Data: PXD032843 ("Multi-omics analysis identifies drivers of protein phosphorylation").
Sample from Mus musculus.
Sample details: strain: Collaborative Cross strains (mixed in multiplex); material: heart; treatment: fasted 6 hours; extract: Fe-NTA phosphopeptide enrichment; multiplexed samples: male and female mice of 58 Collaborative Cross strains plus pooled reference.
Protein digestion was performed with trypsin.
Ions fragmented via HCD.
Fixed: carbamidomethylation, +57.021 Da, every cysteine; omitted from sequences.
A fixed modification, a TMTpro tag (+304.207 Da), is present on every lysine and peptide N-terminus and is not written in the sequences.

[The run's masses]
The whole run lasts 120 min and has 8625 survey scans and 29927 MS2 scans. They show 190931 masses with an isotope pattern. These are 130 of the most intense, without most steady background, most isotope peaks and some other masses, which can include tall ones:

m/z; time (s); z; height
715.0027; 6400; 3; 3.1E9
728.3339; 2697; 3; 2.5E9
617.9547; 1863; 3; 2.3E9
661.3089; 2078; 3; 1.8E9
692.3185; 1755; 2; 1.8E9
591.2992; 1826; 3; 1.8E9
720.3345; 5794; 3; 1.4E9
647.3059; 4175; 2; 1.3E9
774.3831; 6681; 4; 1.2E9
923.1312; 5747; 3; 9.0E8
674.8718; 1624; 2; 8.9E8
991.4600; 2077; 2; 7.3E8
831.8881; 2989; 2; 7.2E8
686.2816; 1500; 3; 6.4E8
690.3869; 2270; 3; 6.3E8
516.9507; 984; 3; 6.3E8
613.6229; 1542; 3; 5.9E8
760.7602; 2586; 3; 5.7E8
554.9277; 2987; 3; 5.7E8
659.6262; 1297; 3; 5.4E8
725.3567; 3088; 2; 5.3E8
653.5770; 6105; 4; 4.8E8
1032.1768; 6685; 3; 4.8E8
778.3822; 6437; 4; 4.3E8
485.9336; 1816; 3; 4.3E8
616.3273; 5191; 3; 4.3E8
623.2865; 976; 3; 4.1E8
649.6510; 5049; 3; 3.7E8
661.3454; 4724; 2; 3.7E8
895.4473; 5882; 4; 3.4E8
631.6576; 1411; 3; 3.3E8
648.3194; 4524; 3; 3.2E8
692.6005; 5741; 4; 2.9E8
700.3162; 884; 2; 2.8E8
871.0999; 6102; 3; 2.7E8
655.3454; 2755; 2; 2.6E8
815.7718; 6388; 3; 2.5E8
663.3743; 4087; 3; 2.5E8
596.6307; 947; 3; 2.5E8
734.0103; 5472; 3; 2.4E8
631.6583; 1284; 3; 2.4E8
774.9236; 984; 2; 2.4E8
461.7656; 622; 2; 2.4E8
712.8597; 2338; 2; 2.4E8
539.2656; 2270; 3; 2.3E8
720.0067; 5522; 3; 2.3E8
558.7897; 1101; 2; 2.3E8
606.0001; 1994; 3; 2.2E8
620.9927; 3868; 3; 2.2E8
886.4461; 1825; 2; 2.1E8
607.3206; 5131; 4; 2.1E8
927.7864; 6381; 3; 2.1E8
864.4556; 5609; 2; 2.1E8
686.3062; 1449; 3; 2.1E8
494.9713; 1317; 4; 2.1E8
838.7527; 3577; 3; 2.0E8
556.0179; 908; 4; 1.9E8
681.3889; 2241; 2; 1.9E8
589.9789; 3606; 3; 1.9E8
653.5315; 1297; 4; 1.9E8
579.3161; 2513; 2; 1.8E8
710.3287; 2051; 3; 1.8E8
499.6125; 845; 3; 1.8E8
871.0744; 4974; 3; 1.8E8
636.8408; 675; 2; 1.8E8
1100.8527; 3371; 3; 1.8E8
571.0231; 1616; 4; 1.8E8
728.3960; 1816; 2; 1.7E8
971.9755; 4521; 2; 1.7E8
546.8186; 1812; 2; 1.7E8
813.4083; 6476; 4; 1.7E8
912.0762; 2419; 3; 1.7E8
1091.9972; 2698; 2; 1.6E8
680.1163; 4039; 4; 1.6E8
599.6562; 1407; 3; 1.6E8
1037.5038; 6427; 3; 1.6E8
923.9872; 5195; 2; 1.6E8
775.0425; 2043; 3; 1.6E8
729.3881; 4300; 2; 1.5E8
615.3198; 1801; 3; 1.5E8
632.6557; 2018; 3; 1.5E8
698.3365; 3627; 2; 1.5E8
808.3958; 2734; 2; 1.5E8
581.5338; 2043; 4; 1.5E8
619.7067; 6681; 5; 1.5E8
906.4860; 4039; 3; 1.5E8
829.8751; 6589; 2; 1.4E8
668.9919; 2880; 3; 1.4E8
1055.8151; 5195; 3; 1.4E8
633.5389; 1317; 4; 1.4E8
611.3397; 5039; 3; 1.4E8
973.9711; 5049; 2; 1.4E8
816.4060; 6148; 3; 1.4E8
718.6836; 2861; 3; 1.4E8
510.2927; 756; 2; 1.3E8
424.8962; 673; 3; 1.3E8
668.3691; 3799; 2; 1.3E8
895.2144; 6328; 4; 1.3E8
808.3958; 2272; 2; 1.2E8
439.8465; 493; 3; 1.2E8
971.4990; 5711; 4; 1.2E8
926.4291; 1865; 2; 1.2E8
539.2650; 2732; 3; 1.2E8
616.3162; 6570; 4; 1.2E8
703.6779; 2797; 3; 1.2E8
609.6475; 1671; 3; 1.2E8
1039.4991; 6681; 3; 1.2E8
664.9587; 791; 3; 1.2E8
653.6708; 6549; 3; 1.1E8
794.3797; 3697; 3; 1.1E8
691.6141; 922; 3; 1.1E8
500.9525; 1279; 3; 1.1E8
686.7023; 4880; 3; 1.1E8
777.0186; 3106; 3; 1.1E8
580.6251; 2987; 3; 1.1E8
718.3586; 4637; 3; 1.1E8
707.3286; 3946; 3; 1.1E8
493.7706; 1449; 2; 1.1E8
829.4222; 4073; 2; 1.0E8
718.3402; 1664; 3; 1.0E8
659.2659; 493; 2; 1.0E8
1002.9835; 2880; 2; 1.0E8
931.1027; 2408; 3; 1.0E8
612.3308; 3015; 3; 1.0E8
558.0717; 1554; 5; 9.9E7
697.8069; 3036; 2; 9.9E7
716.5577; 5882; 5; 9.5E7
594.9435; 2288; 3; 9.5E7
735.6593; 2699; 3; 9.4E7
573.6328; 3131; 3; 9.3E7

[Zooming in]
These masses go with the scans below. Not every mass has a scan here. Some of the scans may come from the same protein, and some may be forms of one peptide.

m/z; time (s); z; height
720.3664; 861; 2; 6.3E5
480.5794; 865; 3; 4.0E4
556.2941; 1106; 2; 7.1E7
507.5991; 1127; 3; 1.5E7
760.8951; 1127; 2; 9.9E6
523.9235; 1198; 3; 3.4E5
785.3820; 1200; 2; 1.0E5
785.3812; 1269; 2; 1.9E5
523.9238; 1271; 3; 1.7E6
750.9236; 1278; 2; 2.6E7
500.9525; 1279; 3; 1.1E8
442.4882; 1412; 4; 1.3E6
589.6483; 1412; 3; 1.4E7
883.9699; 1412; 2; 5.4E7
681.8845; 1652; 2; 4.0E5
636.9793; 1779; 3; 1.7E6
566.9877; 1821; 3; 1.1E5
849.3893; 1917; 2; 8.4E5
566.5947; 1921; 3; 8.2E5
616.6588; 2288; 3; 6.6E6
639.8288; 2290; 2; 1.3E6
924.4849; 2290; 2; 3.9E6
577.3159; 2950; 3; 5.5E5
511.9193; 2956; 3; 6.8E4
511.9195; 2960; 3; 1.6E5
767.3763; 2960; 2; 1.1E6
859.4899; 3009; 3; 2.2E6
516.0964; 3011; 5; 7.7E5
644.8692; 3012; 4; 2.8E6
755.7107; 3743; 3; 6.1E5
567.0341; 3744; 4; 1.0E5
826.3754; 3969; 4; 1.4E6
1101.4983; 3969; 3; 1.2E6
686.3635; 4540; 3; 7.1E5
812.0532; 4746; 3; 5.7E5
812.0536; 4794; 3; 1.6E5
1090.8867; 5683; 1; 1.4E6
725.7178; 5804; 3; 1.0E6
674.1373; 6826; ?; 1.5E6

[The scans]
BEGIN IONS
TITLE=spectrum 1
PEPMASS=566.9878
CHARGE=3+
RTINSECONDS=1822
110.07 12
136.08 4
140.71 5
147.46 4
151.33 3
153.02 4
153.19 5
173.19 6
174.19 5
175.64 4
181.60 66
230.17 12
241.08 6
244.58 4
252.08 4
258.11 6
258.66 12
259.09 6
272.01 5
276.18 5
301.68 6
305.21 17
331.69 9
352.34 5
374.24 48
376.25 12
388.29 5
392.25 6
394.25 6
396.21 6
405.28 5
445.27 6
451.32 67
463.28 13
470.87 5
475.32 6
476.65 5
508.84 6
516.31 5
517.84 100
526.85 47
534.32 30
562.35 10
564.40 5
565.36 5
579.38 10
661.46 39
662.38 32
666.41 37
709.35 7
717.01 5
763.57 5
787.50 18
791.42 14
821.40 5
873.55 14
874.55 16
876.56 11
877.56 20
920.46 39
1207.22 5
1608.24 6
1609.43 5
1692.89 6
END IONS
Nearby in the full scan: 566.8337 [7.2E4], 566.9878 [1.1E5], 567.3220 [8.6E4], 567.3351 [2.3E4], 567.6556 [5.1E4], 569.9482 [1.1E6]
Sequence: ASAQEEISQK
Reliability: almost certain
Identified fragments: y1 (451.32) | b6 (920.46) | y3 (666.41) | b4 (662.38) | b3 (534.32) | intact tag (305.21) | b5 (791.42) | b2 (463.28) | b1 (376.25) | y2 (579.38) | y2-NH3 (562.35) | b2-H2O (445.27) | b3-H2O (516.31)

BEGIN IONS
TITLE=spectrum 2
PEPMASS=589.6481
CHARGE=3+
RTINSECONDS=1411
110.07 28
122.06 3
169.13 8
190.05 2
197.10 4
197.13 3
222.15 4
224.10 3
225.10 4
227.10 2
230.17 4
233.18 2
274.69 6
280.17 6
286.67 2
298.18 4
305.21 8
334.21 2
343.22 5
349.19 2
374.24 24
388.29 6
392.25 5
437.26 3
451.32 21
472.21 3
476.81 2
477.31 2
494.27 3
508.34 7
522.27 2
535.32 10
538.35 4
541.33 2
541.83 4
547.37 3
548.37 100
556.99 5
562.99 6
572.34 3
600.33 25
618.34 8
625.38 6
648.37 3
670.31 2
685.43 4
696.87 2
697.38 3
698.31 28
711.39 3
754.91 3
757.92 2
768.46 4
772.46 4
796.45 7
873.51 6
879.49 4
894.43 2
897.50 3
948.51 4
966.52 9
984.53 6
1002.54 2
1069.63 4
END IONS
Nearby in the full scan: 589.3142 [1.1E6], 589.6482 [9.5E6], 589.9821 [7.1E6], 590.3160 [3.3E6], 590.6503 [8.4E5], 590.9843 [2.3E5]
Sequence: S[Phospho]PEPVTSHPK
Reliability: almost certain
Identified fragments: y2 (548.37) | b3 (698.31) | immonium H (110.07) | b3-H3PO4 (600.33) | y1 (451.32) | y7++ (535.32) | intact tag (305.21) | PV-CO internal (169.13) | b5-H3PO4 (796.45) | PVT-H2O internal (280.17) | y5 (873.51) | b7-H3PO4 (984.53) | y2++ (274.69) | prec-H3PO4+++ (556.99) | y3++ (343.22) | y7 (1069.63) | y4 (772.46) | PVT internal (298.18) | SH internal (225.10) | SH-CO internal (197.10) | y3 (685.43) | b6-H3PO4 (897.50) | b4-H3PO4 (697.38) | y5++ (437.26) | y9++ (648.37) | PV internal (197.13) | b1 (472.21) | b5 (894.43) | PVTSH internal (522.27) | a3 (670.31) | PE internal (227.10)

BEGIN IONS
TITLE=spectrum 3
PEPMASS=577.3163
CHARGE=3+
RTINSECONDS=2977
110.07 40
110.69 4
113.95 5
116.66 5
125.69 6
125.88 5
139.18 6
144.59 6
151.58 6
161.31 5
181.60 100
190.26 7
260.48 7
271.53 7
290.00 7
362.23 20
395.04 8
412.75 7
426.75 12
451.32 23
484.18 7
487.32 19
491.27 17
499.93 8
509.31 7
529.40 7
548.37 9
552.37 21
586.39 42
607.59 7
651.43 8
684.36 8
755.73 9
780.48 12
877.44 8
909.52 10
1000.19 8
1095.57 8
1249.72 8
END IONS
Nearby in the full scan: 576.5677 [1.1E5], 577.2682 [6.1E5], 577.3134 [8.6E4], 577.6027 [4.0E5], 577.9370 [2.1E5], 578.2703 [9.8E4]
Sequence: S[Phospho]IVHEEVTK
Reliability: almost certain
Identified fragments: b3-H3PO4 (586.39) | immonium H (110.07) | y1 (451.32) | y2 (552.37) | b4-H3PO4++ (362.23) | b2-H3PO4 (487.32) | b6-H3PO4++ (491.27) | y4 (780.48) | b5-H3PO4++ (426.75) | y5 (909.52) | y3 (651.43) | b3 (684.36)

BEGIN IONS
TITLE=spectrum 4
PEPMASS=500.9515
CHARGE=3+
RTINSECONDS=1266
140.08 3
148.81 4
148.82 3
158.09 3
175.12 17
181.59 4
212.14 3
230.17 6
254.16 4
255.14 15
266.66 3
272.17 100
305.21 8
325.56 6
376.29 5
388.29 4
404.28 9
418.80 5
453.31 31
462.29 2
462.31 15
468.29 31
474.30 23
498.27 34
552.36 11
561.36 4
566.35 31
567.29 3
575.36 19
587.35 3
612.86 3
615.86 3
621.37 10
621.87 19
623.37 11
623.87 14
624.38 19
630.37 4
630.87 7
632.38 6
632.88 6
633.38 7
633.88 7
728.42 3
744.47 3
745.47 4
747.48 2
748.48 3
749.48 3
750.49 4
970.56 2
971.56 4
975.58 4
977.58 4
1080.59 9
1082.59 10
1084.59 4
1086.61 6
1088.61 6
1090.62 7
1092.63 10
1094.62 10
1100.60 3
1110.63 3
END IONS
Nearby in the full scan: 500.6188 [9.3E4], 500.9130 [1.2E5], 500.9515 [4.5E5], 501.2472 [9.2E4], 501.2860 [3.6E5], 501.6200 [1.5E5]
Sequence: VKS[Phospho]PEPR
Reliability: almost certain
Identified fragments: y2 (272.17) | y4 (498.27) | prec-H3PO4+++ (468.29) | b5-H3PO4++ (566.35) | b3-H3PO4++ (453.31) | y1 (175.12) | y2-NH3 (255.14) | b1 (404.28) | intact tag (305.21) | a1 (376.29) | b2++ (418.80) | y2-H2O (254.16) | y1-NH3 (158.09) | y5-H3PO4 (567.29)

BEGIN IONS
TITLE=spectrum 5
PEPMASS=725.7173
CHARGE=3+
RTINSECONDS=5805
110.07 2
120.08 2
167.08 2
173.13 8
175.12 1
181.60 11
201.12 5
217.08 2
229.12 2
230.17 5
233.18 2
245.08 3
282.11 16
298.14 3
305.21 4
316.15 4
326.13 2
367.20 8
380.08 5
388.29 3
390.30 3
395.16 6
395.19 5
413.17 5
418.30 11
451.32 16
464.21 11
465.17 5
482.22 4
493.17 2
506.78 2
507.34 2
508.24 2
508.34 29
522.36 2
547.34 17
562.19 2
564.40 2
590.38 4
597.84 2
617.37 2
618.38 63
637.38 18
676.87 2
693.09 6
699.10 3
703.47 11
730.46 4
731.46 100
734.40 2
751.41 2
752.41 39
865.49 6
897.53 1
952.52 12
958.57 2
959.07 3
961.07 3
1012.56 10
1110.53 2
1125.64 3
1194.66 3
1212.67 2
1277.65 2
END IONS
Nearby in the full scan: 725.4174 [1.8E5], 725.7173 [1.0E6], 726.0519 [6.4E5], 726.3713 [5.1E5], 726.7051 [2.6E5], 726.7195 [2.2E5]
Sequence: IEALPS[Phospho]DISIDEGK
Reliability: almost certain
Identified fragments: b4 (731.46) | b3 (618.38) | y4 (752.41) | y2 (508.34) | y3 (637.38) | b2 (547.34) | y1 (451.32) | y6 (952.52) | a4 (703.47) | b1 (418.30) | b7-H3PO4 (1012.56) | IS-CO internal (173.13) | y5 (865.49) | PS[Phospho]D internal (380.08) | IS internal (201.12) | intact tag (305.21) | a3 (590.38) | DIS internal (316.15) | a1 (390.30) | DIS-H2O internal (298.14) | b8-H3PO4 (1125.64) | DE internal (245.08) | DE-CO internal (217.08) | y4-H2O (734.40) | b7 (1110.53) | LPS[Phospho]D internal (493.17) | DI internal (229.12) | b9-H3PO4 (1212.67) | b6-H3PO4 (897.53)

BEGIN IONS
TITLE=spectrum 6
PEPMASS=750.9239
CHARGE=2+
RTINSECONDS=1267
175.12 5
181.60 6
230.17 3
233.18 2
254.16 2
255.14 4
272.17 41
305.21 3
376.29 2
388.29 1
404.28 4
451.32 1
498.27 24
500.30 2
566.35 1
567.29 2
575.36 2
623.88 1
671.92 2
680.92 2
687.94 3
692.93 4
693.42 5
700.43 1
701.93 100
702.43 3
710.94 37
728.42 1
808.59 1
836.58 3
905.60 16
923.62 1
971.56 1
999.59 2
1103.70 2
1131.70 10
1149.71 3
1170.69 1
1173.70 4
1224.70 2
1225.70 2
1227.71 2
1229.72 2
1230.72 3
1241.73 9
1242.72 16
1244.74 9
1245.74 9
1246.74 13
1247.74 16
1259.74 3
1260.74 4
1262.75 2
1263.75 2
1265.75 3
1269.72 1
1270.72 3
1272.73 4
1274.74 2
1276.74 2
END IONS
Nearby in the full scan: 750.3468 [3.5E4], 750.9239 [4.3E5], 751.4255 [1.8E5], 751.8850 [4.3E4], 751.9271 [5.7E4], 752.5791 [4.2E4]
Same neutral mass as scan 4, at another charge and at about the same time. The peaks in common include scan 4's b1, y1, y2 and y4.
Sequence: VKS[Phospho]PEPR
Reliability: almost certain
Identified fragments: prec-H3PO4++ (701.93) | y2 (272.17) | y4 (498.27) | b3-H3PO4 (905.60) | b5-H3PO4 (1131.70) | y1 (175.12) | b1 (404.28) | y2-NH3 (255.14) | b2 (836.58) | intact tag (305.21) | y6-H3PO4 (999.59) | y6-H3PO4++ (500.30) | a1 (376.29) | y5-H3PO4 (567.29) | y2-H2O (254.16) | b5-H3PO4++ (566.35) | a2 (808.59)

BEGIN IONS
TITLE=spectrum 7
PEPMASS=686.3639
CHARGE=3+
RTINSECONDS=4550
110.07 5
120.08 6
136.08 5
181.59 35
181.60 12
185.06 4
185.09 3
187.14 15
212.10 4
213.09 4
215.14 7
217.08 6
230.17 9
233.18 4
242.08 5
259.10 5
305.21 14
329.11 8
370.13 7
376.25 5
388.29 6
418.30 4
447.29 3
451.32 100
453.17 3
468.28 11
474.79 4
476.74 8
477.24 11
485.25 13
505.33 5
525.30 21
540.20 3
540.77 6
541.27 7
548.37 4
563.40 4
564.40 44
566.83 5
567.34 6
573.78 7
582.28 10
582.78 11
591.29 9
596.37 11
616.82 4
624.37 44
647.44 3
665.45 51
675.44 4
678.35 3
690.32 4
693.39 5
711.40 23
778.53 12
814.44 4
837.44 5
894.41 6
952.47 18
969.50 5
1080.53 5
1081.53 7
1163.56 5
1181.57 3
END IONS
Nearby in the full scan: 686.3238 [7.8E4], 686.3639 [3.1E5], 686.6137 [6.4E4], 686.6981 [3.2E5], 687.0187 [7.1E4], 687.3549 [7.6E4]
Sequence: YGVSGS[Phospho]DQTLTIK
Reliability: almost certain
Identified fragments: y1 (451.32) | y3 (665.45) | b3 (624.37) | y2 (564.40) | b4 (711.40) | b2 (525.30) | b7-H3PO4 (952.47) | TL-CO internal (187.14) | intact tag (305.21) | y4 (778.53) | a3 (596.37) | b1 (468.28) | TL internal (215.14) | b4-H2O (693.39) | b6-H3PO4 (837.44) | immonium Y (136.08) | b8-H3PO4 (1080.53) | b9-H3PO4 (1181.57) | y3-H2O (647.44)

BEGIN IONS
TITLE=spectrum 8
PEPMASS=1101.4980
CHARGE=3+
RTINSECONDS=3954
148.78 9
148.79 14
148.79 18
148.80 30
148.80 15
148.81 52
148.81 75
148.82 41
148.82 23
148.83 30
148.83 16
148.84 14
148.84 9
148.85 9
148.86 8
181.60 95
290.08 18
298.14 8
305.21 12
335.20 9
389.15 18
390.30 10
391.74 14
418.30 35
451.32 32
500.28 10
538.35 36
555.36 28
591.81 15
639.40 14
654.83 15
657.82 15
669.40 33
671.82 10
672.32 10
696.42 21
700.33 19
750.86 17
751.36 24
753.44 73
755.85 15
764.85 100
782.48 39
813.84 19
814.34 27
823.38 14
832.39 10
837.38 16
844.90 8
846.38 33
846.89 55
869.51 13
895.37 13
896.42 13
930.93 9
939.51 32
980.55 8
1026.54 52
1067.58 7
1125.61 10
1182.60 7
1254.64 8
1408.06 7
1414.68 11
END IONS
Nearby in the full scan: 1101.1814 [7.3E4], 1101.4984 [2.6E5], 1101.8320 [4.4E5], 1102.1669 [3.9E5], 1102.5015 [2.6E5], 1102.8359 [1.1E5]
Sequence: IHNLSES[Phospho]DCGEYVCEVSGEGGTSK
Reliability: highly likely
Identified fragments: b11-H3PO4++ (764.85) | y5 (753.44) | b12-H3PO4++ M+1 (846.89) | y8 (1026.54) | b4 (782.48) | y2 (538.35) | b1 (418.30) | b3 (669.40) | b12-H3PO4++ (846.38) | y1 (451.32) | y7 (939.51) | b2 (555.36) | b11++ M+1 (814.34) | y4 (696.42) | b10-H3PO4++ (700.33) | b11++ (813.84) | CE internal (290.08) | VCE internal (389.15) | b8-H3PO4++ (591.81) | b4++ (391.74) | y3 (639.40) | b5 (869.51) | b12++ (895.37) | intact tag (305.21) | y11 (1414.68) | b9-H3PO4++ M+1 (672.32) | a1 (390.30) | b9-H3PO4++ (671.82) | y9 (1125.61) | b3++ (335.20) | b6-H2O (980.55) | y10 (1254.64) | b7-H3PO4 (1067.58) | b8-H3PO4 (1182.60)

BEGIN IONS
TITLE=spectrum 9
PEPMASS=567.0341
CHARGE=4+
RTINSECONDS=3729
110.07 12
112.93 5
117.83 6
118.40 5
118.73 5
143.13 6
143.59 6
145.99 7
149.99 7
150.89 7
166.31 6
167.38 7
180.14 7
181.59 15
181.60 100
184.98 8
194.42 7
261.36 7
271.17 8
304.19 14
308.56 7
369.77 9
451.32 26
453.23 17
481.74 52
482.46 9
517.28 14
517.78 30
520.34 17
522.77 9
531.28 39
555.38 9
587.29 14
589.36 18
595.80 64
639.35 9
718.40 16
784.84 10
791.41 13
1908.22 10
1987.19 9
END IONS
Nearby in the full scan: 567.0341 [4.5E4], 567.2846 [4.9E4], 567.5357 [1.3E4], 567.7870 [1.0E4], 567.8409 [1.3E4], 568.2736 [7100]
Sequence: WYHNGVELQESS[Phospho]K
Reliability: highly likely
Identified fragments: b7++ (595.80) | b5++ (481.74) | b6++ (531.28) | y1 (451.32) | y2-H3PO4 (520.34) | b4++ (453.23) | y3-H3PO4++ (304.19) | b7-NH3++ (587.29) | b3 (791.41) | immonium H (110.07) | b6-NH3++ (522.77)

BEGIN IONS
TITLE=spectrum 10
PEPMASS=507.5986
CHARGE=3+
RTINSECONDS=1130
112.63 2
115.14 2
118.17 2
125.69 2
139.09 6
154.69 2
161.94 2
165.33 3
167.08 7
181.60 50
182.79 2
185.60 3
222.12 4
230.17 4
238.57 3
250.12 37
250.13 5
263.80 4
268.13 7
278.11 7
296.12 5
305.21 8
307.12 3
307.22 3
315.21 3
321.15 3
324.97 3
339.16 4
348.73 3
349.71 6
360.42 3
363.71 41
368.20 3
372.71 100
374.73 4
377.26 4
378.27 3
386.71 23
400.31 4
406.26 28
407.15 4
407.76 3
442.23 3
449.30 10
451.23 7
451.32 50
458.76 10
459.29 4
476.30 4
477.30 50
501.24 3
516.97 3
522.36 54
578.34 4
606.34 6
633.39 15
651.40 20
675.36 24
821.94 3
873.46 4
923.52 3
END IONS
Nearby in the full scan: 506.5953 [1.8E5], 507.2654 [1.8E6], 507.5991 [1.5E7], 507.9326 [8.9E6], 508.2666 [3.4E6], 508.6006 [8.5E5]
Sequence: TAES[Phospho]PEAK
Reliability: almost certain
Identified fragments: y2 (522.36) | b2 (477.30) | y1 (451.32) | b1 (406.26) | b4-H3PO4 (675.36) | y3 (651.40) | y3-H2O (633.39) | a2 (449.30) | intact tag (305.21) | b3 (606.34) | y4++ (374.73) | b2-H2O (459.29) | a3 (578.34) | a1 (378.27)

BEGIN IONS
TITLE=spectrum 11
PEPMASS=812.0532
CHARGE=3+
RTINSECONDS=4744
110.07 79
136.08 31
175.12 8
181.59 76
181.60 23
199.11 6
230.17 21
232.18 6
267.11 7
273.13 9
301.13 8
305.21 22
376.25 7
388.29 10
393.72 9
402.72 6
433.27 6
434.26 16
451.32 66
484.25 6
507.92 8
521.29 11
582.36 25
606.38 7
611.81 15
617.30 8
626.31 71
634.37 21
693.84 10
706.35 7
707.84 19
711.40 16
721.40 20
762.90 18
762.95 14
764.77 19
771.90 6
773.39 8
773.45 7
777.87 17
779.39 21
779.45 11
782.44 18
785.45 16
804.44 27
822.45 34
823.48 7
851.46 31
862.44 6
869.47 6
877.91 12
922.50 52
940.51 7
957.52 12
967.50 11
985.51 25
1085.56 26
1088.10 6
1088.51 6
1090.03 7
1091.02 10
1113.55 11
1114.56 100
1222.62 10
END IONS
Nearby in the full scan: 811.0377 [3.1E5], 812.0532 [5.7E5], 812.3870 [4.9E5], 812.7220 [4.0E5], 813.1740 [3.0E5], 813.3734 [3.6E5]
Sequence: ESLSTYEHYAS[Phospho]AEMK
Reliability: almost certain
Identified fragments: b7 (1114.56) | immonium H (110.07) | b8++ (626.31) | y1 (451.32) | y6-H3PO4 (922.50) | b5 (822.45) | y5-H3PO4 (851.46) | immonium Y (136.08) | b5-H2O (804.44) | y7-H3PO4 (1085.56) | y2 (582.36) | b6 (985.51) | intact tag (305.21) | prec-H3PO4+++ (779.39) | b3 (634.37) | b4 (721.40) | b9++ (707.84) | y4 (782.44) | b11-H3PO4++ (777.87) | y3 (711.40) | b1 (434.26) | y8-H3PO4++ (611.81) | a6 (957.52) | b13-H3PO4++ (877.91) | b2 (521.29) | b6-H2O (967.50) | y8-H3PO4 (1222.62) | HY-CO internal (273.13) | b8-H2O++ (617.30) | HY internal (301.13) | a3 (606.38) | EH internal (267.11)

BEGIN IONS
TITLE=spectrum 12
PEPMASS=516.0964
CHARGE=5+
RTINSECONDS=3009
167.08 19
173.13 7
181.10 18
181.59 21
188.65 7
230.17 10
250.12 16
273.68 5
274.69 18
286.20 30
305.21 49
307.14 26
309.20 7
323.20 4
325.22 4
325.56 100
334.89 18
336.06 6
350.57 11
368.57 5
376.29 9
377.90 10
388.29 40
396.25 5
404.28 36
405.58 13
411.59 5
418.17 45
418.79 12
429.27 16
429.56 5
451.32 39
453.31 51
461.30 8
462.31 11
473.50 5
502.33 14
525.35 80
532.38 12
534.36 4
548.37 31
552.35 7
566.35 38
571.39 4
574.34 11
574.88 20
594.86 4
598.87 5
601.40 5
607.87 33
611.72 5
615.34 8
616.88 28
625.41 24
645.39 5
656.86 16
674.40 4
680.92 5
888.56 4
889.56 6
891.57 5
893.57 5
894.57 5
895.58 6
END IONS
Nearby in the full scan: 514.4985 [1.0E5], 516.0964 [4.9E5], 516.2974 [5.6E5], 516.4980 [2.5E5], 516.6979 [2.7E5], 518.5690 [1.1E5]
Sequence: VKS[Phospho]PETVKS[Phospho]PK
Reliability: almost certain
Identified fragments: y4-H3PO4++ (525.35) | b3-H3PO4++ (453.31) | intact tag (305.21) | y1 (451.32) | b5-H3PO4++ (566.35) | b1 (404.28) | y2 (548.37) | b6-H3PO4++ (616.88) | y6-H3PO4++ (625.41) | y5-H3PO4++ (574.88) | y2++ (274.69) | b6-H2O++ (656.86) | b2++ (418.79) | y4++ (574.34) | a1 (376.29) | b5++ (615.34) | y3-H3PO4++ (309.20) | y6++ (674.40)

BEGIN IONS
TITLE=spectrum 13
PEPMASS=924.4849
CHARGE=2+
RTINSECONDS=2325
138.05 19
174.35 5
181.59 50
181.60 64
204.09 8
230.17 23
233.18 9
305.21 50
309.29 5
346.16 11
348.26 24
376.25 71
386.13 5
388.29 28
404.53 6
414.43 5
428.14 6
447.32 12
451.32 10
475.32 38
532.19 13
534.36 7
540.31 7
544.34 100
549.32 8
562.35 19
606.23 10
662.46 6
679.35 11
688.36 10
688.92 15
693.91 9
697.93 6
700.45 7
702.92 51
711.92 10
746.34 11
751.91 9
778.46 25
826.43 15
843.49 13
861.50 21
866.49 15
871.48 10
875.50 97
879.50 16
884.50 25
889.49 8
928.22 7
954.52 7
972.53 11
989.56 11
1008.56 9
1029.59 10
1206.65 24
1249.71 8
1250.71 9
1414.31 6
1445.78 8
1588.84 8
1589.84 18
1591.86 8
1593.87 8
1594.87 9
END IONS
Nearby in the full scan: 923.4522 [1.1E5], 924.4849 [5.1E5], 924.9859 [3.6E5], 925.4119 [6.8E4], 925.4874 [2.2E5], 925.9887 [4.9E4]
Sequence: AVS[Phospho]PTETKPTE
Reliability: highly likely
Close rivals: AVSPTET[Phospho]KPTE (less likely)
Too few site-determining ions to place the modification firmly.
Identified fragments (best match): b3-H3PO4 (544.34) | prec-H3PO4++ (875.50) | b1 (376.25) | b8-H3PO4++ (702.92) | intact tag (305.21) | b2 (475.32) | y4 (778.46) | a1 (348.26) | y8 (1206.65) | y5-H2O (861.50) | y5 (879.50) | a2 (447.32) | y3 (346.16) | b7-H3PO4 (972.53) | b6-H3PO4 (871.48) | y6 (1008.56) | b8++ (751.91) | TK internal (534.36)

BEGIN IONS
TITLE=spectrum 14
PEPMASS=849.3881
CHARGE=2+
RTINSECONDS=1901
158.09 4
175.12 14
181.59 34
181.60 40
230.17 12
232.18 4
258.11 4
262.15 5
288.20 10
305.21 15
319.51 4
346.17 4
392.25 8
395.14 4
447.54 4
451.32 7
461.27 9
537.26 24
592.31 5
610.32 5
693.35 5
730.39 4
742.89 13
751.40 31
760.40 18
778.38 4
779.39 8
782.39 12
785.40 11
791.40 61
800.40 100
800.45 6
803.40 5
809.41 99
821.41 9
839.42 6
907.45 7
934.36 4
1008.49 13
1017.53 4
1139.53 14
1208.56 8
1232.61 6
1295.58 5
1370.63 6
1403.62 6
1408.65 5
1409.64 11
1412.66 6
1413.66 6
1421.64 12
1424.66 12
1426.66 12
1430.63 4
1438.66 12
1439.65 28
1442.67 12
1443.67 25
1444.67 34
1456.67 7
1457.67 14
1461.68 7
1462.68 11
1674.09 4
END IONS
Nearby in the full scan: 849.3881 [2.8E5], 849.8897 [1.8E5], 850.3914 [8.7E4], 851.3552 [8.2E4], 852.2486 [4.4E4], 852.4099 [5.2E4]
Sequence: SS[Phospho]MTQLESSTSR
Reliability: almost certain
Identified fragments: prec-H3PO4++ (800.40) | y5 (537.26) | intact tag (305.21) | y10 (1139.53) | y1 (175.12) | y9 (1008.49) | b2-H3PO4 (461.27) | b5-H3PO4 (821.41) | y7 (779.39) | b1 (392.25) | y11-H3PO4 (1208.56) | y8 (907.45) | b3-H3PO4 (592.31) | b4-H3PO4 (693.35) | y2 (262.15) | y3-NH3 (346.17) | y1-NH3 (158.09)

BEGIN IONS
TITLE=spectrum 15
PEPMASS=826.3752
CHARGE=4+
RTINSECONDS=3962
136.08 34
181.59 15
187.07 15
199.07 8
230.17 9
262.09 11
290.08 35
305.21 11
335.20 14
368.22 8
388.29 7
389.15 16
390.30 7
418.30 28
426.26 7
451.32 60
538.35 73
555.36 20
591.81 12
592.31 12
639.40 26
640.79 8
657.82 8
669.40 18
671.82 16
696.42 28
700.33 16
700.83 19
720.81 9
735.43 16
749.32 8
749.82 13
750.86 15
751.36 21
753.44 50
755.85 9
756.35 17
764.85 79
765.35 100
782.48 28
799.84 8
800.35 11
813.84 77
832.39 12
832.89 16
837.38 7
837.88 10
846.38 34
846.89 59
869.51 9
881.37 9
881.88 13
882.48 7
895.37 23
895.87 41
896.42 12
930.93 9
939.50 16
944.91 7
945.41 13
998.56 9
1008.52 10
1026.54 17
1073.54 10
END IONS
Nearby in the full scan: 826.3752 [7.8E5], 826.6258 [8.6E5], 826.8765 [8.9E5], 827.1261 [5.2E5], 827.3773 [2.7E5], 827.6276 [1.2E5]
The same neutral mass as scan 8, at another charge and at about the same time. The peaks in common include that scan's b12++, y1, y2, y3, y4, y5, y7 and y8.
Sequence: IHNLSES[Phospho]DCGEYVCEVSGEGGTSK
Reliability: highly likely
Close rivals: IHNLS[Phospho]ESDCGEYVCEVSGEGGTSK (less likely)
Too few site-determining ions to place the modification firmly.
Identified fragments (best match): b11-H3PO4++ M+1 (765.35) | b11-H3PO4++ (764.85) | b11++ (813.84) | y2 (538.35) | y1 (451.32) | b12-H3PO4++ M+1 (846.89) | y5 (753.44) | b12++ M+1 (895.87) | CE internal (290.08) | immonium Y (136.08) | b12-H3PO4++ (846.38) | y4 (696.42) | b1 (418.30) | b4 (782.48) | y3 (639.40) | b12++ (895.37) | b2 (555.36) | b10-H3PO4++ M+1 (700.83) | b3 (669.40) | y8 (1026.54) | b10-H3PO4++ (700.33) | y7 (939.50) | b9-H3PO4++ (671.82) | VCE internal (389.15) | y5-H2O (735.43) | GE internal (187.07) | b3++ (335.20) | b13++ M+1 (945.41) | b10++ M+1 (749.82) | b8-H3PO4++ M+1 (592.31) | b8-H3PO4++ (591.81) | CE-CO internal (262.09) | intact tag (305.21) | y8-H2O (1008.52) | b9++ (720.81) | b5 (869.51) | b6 (998.56) | y5-H2O++ (368.22) | b8++ (640.79) | b10++ (749.32) | y6 (882.48) | a1 (390.30) | b5-H2O++ (426.26) | b13++ (944.91)

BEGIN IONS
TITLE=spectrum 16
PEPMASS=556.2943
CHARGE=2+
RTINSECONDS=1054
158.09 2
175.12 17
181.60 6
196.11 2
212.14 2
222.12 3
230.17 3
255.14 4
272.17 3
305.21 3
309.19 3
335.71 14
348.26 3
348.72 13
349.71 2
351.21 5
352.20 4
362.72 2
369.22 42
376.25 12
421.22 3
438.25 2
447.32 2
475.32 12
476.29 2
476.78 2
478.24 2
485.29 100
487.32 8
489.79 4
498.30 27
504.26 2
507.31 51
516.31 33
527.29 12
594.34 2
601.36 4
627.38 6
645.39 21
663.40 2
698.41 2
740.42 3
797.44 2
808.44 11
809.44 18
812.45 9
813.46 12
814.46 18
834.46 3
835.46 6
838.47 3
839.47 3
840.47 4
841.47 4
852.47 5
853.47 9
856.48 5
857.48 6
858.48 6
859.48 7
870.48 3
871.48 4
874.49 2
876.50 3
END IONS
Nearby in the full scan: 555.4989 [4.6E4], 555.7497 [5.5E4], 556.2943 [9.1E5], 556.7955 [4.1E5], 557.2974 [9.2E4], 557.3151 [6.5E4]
Sequence: AVTS[Phospho]PPR
Reliability: highly likely
Identified fragments: prec-H3PO4++ (507.31) | y3 (369.22) | b4-H3PO4 (645.39) | y1 (175.12) | b1 (376.25) | b2 (475.32) | y3-H2O (351.21) | y3-NH3 (352.20) | y2-NH3 (255.14) | a1 (348.26) | y2 (272.17) | intact tag (305.21) | y4-H3PO4 (438.25) | y1-NH3 (158.09) | a2 (447.32)

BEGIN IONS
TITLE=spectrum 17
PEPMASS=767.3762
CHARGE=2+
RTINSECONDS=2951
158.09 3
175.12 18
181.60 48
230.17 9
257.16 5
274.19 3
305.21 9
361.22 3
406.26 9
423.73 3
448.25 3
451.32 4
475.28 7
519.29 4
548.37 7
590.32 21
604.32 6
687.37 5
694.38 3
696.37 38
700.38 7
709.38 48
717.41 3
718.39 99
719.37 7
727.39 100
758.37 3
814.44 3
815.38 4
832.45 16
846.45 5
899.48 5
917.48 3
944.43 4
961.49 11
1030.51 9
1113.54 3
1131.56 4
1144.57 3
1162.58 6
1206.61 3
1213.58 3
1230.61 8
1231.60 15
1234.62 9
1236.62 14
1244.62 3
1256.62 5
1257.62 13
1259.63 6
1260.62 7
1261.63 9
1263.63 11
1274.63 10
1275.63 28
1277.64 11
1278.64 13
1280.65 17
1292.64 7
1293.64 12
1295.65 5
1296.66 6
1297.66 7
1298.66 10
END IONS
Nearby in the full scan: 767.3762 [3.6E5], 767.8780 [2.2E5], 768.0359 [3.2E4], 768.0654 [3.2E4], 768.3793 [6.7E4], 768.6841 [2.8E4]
Sequence: TS[Phospho]ELEAASSVR
Reliability: almost certain
Identified fragments: prec-H3PO4++ (718.39) | y6 (590.32) | y1 (175.12) | y8 (832.45) | y9 (961.49) | y10-H3PO4 (1030.51) | b1 (406.26) | intact tag (305.21) | y7 (719.37) | b2-H3PO4 (475.28) | b3-H3PO4 (604.32) | b9-H3PO4 (1162.58) | y2-NH3 (257.16) | b5-H3PO4 (846.45) | y5 (519.29) | b5 (944.43) | b4 (815.38) | y4 (448.25) | prec-H2O++ (758.37) | y3 (361.22) | y1-NH3 (158.09) | b4-H3PO4 (717.41) | y8-H2O (814.44) | y2 (274.19) | b6-H3PO4 (917.48)

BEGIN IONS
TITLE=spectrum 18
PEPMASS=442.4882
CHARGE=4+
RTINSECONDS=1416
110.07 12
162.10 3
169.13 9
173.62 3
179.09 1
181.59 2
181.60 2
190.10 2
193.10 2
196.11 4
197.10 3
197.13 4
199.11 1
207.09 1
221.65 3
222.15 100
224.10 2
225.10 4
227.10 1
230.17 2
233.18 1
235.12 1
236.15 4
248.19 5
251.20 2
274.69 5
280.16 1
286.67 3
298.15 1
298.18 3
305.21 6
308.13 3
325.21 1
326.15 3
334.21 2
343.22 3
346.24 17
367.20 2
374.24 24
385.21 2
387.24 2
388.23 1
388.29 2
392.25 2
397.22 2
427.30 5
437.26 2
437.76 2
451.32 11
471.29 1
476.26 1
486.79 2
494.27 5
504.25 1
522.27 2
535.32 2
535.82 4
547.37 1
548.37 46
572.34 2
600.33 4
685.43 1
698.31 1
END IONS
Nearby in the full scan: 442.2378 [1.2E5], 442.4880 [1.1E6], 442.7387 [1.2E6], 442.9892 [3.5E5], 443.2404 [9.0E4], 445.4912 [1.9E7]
The same neutral mass as scan 2, at another charge and at about the same time. The peaks in common include scan 2's b3, y1, y2, y2++, y3, y3++, y5++ and y7++.
Sequence: S[Phospho]PEPVTSHPK
Reliability: almost certain
Identified fragments: y2 (548.37) | immonium H (110.07) | y1 (451.32) | intact tag (305.21) | y2++ (274.69) | b3-H3PO4 (600.33) | y3++ (343.22) | TSH-H2O internal (308.13) | PVT internal (298.18) | TSH internal (326.15) | y5++ M+1 (437.76) | PVTSH internal (522.27) | y6++ (486.79) | y5++ (437.26) | y7++ (535.32) | PVTS internal (385.21) | b3 (698.31) | PVT-H2O internal (280.16) | b2-H3PO4 (471.29) | y3 (685.43)

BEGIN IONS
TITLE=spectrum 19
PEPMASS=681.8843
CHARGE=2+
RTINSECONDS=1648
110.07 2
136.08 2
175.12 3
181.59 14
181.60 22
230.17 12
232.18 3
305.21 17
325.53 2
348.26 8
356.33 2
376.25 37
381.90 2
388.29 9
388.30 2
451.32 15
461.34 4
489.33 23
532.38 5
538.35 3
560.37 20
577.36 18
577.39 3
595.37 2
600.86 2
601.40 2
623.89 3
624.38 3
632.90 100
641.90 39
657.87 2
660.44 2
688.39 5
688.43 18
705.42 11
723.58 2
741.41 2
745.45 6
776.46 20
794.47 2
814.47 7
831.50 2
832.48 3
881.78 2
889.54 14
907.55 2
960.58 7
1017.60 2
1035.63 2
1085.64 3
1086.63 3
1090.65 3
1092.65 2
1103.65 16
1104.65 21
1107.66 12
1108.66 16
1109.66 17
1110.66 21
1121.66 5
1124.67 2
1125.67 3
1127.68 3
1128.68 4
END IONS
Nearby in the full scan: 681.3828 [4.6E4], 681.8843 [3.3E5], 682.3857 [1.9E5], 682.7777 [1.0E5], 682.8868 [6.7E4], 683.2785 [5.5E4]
Sequence: AIAQGS[Phospho]K
Reliability: almost certain
Identified fragments: prec-H3PO4++ (632.90) | b1 (376.25) | b2 (489.33) | y5-H3PO4 (776.46) | b3 (560.37) | y3-H3PO4 (577.36) | b4 (688.43) | intact tag (305.21) | y1 (451.32) | y6-H3PO4 (889.54) | y4-H3PO4 (705.42) | a1 (348.26) | b6-H3PO4 (814.47) | b5 (745.45) | a3 (532.38) | a2 (461.34) | a4 (660.44)

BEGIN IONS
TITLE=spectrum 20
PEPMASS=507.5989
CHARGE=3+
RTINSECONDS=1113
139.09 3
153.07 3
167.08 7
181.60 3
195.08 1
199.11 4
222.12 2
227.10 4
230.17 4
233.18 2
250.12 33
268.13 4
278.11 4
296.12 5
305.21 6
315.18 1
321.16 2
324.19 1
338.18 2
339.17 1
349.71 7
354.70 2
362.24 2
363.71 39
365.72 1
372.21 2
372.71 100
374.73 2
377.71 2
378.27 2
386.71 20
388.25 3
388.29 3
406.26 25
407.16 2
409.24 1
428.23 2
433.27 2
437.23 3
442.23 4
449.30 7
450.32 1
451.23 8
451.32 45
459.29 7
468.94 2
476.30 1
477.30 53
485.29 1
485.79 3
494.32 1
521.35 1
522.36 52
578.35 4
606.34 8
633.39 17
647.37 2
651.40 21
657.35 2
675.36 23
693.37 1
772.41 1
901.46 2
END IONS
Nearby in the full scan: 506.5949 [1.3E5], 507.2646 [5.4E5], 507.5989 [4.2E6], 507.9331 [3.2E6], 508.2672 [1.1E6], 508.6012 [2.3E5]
Same precursor as scan 10 and at about the same time. The peaks in common include that scan's b1, b2, b3, y1, y2, y3 and y4++.
Sequence: TAES[Phospho]PEAK
Reliability: almost certain
Identified fragments: b2 (477.30) | y2 (522.36) | y1 (451.32) | b1 (406.26) | b4-H3PO4 (675.36) | y3 (651.40) | y3-H2O (633.39) | b3 (606.34) | a2 (449.30) | b2-H2O (459.29) | intact tag (305.21) | PE internal (227.10) | PE-CO internal (199.11) | a3 (578.35) | y4++ (374.73) | b6-H3PO4 (901.46) | a1 (378.27) | y4-H2O++ (365.72) | y5-H3PO4++ (409.24) | b5-H3PO4 (772.41)

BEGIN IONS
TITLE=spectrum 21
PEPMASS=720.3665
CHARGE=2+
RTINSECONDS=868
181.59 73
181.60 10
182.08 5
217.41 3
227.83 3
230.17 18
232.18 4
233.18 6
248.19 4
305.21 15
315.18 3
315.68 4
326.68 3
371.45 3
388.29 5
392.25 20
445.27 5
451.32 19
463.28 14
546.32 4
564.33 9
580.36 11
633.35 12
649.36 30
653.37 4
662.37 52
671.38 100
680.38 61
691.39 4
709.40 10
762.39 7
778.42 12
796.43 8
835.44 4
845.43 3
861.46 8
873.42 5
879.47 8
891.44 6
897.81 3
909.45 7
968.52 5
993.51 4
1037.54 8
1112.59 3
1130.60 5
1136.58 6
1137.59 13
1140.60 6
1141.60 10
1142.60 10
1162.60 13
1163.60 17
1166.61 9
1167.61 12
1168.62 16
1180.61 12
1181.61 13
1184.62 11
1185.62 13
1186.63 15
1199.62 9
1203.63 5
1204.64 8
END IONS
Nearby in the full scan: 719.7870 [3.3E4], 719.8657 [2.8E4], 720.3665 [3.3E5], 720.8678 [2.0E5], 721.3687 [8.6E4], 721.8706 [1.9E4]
Sequence: SATS[Phospho]EEK
Reliability: highly likely
Identified fragments: prec-H3PO4++ (671.38) | b1 (392.25) | y1 (451.32) | intact tag (305.21) | b2 (463.28) | y4-H3PO4 (778.42) | b4-H3PO4 (633.35) | y2 (580.36) | y3 (709.40) | b3 (564.33) | y5-H3PO4 (879.47) | b5-H3PO4 (762.39) | b6-H3PO4 (891.44) | b2-H2O (445.27) | b3-H2O (546.32) | y3-H2O (691.39)

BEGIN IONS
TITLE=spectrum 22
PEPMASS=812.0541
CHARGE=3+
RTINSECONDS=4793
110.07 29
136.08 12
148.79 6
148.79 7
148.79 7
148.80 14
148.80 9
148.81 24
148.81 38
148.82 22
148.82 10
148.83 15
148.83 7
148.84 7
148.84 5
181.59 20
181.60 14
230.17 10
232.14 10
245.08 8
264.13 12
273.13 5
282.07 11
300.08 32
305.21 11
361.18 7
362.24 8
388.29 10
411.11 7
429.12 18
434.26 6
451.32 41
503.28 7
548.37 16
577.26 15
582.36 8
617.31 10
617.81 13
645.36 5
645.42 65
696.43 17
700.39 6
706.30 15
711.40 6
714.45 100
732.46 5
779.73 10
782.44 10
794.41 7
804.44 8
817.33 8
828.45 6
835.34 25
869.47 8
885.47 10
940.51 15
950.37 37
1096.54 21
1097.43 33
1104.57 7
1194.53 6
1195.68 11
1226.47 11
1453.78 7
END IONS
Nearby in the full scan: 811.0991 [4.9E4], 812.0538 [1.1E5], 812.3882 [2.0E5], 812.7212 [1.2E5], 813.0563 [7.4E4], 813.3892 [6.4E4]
The same precursor as scan 11. A modification may sit on another residue here, which would move the fragments between the two sites. Recurring here: scan 11's b1, y1, y2, y3 and y4.
Sequence: ES[Phospho]LSTYEHYASAEMK
Reliability: about even
Close rivals: ESLS[Phospho]TYEHYASAEMK (less likely); ESLST[Phospho]YEHYASAEMK (less likely)
Too few site-determining ions to place the modification firmly.
Identified fragments (best match): y1 (451.32) | immonium H (110.07) | b7-H3PO4 (1096.54) | y6 (940.51) | b8-H3PO4++ M+1 (617.81) | immonium Y (136.08) | intact tag (305.21) | b8-H3PO4++ (617.31) | y4 (782.44) | y5 (869.47) | y2 (582.36) | b5-H3PO4 (804.44) | b2-H3PO4 (503.28) | b1 (434.26) | b7 (1194.53) | y3 (711.40)

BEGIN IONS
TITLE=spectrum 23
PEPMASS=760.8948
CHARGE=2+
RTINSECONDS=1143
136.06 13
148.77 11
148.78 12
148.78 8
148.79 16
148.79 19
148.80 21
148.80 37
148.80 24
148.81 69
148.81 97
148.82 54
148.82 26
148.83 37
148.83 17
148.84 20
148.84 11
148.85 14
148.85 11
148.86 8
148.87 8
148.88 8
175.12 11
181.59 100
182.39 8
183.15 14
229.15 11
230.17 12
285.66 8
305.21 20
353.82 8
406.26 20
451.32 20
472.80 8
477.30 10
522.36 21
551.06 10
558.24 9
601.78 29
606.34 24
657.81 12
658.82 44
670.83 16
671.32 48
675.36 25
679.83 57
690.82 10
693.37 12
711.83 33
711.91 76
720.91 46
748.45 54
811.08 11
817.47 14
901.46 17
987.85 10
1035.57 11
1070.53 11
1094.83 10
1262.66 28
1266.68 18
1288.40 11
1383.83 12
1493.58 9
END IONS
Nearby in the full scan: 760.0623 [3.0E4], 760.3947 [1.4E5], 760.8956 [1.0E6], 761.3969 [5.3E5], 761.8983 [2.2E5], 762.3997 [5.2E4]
The same neutral mass as scan 20, in a different charge state and at about the same time. Recurring here: scan 20's b1, b2, b3, y1 and y2.
Sequence: TAES[Phospho]PEAK
Reliability: almost certain
Identified fragments: prec-H3PO4++ (711.91) | y4 (748.45) | b4-H3PO4 (675.36) | b3 (606.34) | y2 (522.36) | b1 (406.26) | y1 (451.32) | intact tag (305.21) | b6-H3PO4 (901.46) | y5-H3PO4 (817.47) | b2 (477.30)

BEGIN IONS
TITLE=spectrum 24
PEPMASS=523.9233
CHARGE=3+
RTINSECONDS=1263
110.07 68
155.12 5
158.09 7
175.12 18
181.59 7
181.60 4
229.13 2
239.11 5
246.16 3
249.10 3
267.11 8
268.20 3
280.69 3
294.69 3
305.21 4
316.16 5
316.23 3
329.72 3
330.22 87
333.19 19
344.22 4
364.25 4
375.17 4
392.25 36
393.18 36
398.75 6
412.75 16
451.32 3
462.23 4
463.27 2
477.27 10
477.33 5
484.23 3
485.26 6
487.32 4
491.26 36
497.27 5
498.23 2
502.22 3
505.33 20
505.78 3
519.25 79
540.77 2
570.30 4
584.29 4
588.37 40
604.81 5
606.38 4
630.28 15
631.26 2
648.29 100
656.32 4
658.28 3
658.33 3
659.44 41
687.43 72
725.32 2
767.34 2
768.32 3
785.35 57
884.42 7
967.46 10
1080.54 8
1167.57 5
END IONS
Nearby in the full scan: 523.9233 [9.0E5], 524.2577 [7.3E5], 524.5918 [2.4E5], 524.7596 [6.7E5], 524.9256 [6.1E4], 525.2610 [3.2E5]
Sequence: SIT[Phospho]VHEGESAR
Reliability: almost certain
Identified fragments: y6 (648.29) | y5 (519.25) | b4-H3PO4 (687.43) | immonium H (110.07) | y7 (785.35) | b3-H3PO4 (588.37) | y7++ (393.18) | prec-H3PO4+++ (491.26) | b1 (392.25) | b2 (505.33) | y3 (333.19) | y1 (175.12) | b5-H3PO4++ (412.75) | y6-H2O (630.28) | b6-H3PO4++ (477.27) | y9-H3PO4 (967.46) | y10-H3PO4 (1080.54) | HE internal (267.11) | y8 (884.42) | y1-NH3 (158.09) | a2 (477.33) | y3-NH3 (316.16) | HE-CO internal (239.11) | y4 (462.23) | intact tag (305.21) | b8-H3PO4++ (570.30) | b2-H2O (487.32) | a1 (364.25) | y9-H3PO4++ (484.23) | y5-NH3 (502.22) | b7-H3PO4++ (505.78) | y7-NH3 (768.32) | HE-H2O internal (249.10) | y2 (246.16) | y7-H2O (767.34) | y10-H3PO4++ (540.77) | y2-NH3 (229.13) | y6-NH3 (631.26)

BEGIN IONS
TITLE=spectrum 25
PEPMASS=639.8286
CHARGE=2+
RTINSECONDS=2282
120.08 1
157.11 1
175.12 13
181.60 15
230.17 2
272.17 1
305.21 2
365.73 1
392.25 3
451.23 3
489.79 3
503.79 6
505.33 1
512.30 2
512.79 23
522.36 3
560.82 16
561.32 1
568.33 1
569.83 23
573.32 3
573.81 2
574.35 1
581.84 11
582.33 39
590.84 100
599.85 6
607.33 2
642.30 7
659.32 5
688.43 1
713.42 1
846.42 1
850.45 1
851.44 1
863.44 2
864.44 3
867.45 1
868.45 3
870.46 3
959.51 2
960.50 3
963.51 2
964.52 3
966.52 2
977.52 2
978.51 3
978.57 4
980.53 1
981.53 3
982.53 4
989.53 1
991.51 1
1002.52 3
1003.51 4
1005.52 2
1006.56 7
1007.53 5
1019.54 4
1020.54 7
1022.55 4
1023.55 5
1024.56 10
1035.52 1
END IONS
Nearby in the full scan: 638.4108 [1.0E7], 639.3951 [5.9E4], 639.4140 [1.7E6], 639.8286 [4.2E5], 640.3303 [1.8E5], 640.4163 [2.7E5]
Sequence: SLS[Phospho]RFER
Reliability: more likely than not
Identified fragments: prec-H3PO4++ (590.84) | y1 (175.12) | b6-H3PO4 (1006.56) | b6-H3PO4++ (503.79) | y3 (451.23) | b1 (392.25) | intact tag (305.21) | y4 (607.33) | b3-H3PO4 (574.35) | b4-H3PO4++ (365.73) | b2 (505.33) | y1-H2O (157.11) | immonium F (120.08)

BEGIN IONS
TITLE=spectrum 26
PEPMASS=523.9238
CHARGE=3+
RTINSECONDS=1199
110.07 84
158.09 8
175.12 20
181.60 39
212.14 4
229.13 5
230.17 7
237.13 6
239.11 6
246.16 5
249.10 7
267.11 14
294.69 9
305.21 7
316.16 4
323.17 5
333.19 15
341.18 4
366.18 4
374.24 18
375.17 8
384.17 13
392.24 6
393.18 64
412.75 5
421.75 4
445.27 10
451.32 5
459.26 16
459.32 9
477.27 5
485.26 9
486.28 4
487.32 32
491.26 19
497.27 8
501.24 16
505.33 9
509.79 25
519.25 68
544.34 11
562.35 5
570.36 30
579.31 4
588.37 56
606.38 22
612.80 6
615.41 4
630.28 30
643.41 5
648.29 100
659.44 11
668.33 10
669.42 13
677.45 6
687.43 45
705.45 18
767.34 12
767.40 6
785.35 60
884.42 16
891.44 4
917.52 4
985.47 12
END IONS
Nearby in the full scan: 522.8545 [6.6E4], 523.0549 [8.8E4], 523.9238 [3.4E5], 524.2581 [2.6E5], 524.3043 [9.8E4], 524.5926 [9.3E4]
Same precursor as scan 24. A modification may sit on another residue here, which would move the fragments between the two sites. Shared peaks include scan 24's y1, y2, y3, y5, y6, y7, y7++ and y8.
Sequence: S[Phospho]ITVHEGESAR
Reliability: highly likely
Close rivals: SIT[Phospho]VHEGESAR (less likely)
Too few site-determining ions to place the modification firmly.
Identified fragments (best match): y6 (648.29) | immonium H (110.07) | y5 (519.25) | y7++ (393.18) | y7 (785.35) | b3-H3PO4 (588.37) | b4-H3PO4 (687.43) | b2-H3PO4 (487.32) | y6-H2O (630.28) | y1 (175.12) | prec-H3PO4+++ (491.26) | y8 (884.42) | y5-H2O (501.24) | y3 (333.19) | HE internal (267.11) | y7-H2O++ (384.17) | y7-H2O (767.34) | y9 (985.47) | b3-H2O (668.33) | y1-NH3 (158.09) | intact tag (305.21) | HE-H2O internal (249.10) | HE-CO internal (239.11) | VH internal (237.13) | b4-H2O (767.40) | b6-H3PO4++ (477.27) | b5-H3PO4++ (412.75) | y2 (246.16) | y2-NH3 (229.13) | VHE internal (366.18) | y3-NH3 (316.16)

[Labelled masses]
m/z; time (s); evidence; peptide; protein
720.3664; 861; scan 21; SATS[Phospho]EEK; Ttn (or a close relative)
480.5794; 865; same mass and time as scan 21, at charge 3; SATS[Phospho]EEK; Ttn (or a close relative)
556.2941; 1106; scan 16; AVTS[Phospho]PPR; Ttn
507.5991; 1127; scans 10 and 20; TAES[Phospho]PEAK; Ttn
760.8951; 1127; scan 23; TAES[Phospho]PEAK; Ttn
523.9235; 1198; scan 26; S[Phospho]ITVHEGESAR (site uncertain); Ttn
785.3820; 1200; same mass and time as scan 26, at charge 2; S[Phospho]ITVHEGESAR (site uncertain); Ttn
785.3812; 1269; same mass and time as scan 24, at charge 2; SIT[Phospho]VHEGESAR; Ttn
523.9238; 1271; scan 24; SIT[Phospho]VHEGESAR; Ttn
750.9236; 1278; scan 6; VKS[Phospho]PEPR; Ttn
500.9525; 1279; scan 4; VKS[Phospho]PEPR; Ttn
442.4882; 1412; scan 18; S[Phospho]PEPVTSHPK; Ttn
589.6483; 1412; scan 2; S[Phospho]PEPVTSHPK; Ttn
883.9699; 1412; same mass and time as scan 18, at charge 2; S[Phospho]PEPVTSHPK; Ttn
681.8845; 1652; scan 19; AIAQGS[Phospho]K; Ttn
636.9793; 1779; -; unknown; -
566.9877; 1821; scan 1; ASAQEEISQK; Ttn
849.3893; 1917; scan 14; SS[Phospho]MTQLESSTSR; Ttn
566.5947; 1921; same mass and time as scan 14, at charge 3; SS[Phospho]MTQLESSTSR; Ttn
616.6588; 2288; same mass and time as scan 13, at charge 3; AVS[Phospho]PTETKPTE (site uncertain); Ttn
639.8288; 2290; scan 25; SLS[Phospho]RFER (uncertain); Ttn, if the peptide is right
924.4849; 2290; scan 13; AVS[Phospho]PTETKPTE (site uncertain); Ttn
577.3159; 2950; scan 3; S[Phospho]IVHEEVTK; Ttn
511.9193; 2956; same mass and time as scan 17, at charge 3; TS[Phospho]ELEAASSVR; Ttn
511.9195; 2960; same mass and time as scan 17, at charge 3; TS[Phospho]ELEAASSVR; Ttn
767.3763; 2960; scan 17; TS[Phospho]ELEAASSVR; Ttn
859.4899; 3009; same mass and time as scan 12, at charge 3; VKS[Phospho]PETVKS[Phospho]PK; Ttn
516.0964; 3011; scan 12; VKS[Phospho]PETVKS[Phospho]PK; Ttn
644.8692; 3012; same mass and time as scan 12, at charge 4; VKS[Phospho]PETVKS[Phospho]PK; Ttn
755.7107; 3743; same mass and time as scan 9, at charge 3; WYHNGVELQESS[Phospho]K; Ttn
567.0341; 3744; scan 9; WYHNGVELQESS[Phospho]K; Ttn
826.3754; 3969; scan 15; IHNLSES[Phospho]DCGEYVCEVSGEGGTSK (site uncertain); Ttn
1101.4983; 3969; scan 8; IHNLSES[Phospho]DCGEYVCEVSGEGGTSK; Ttn
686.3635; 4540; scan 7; YGVSGS[Phospho]DQTLTIK; Ttn
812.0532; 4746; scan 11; ESLSTYEHYAS[Phospho]AEMK; Ttn
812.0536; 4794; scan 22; ES[Phospho]LSTYEHYASAEMK (site uncertain); Ttn
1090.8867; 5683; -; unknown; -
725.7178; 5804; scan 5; IEALPS[Phospho]DISIDEGK; Ttn
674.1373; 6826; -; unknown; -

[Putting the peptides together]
- Scans 1, 2, 3, 4, 5, 6, 7, 8, 9, 10, 11, 12, 13, 14, 15, 16, 17, 18, 19, 20, 21, 22, 23, 24 and 26: 18 peptides of Titin (Ttn, A2ASS6). These scans cover residues 34196-34208, 34291-34301, 34312-34333, 34358-34368, 34448-34472, 34476-34496, 34567-34590, 34620-34627, 34680-34686, 34755-34764, 34808-34816, 34874-34886, 35096-35107 and 35120-35133 of its 35213 residues. 1 of the peptides could also come from a close relative. Scan 25 may belong here too.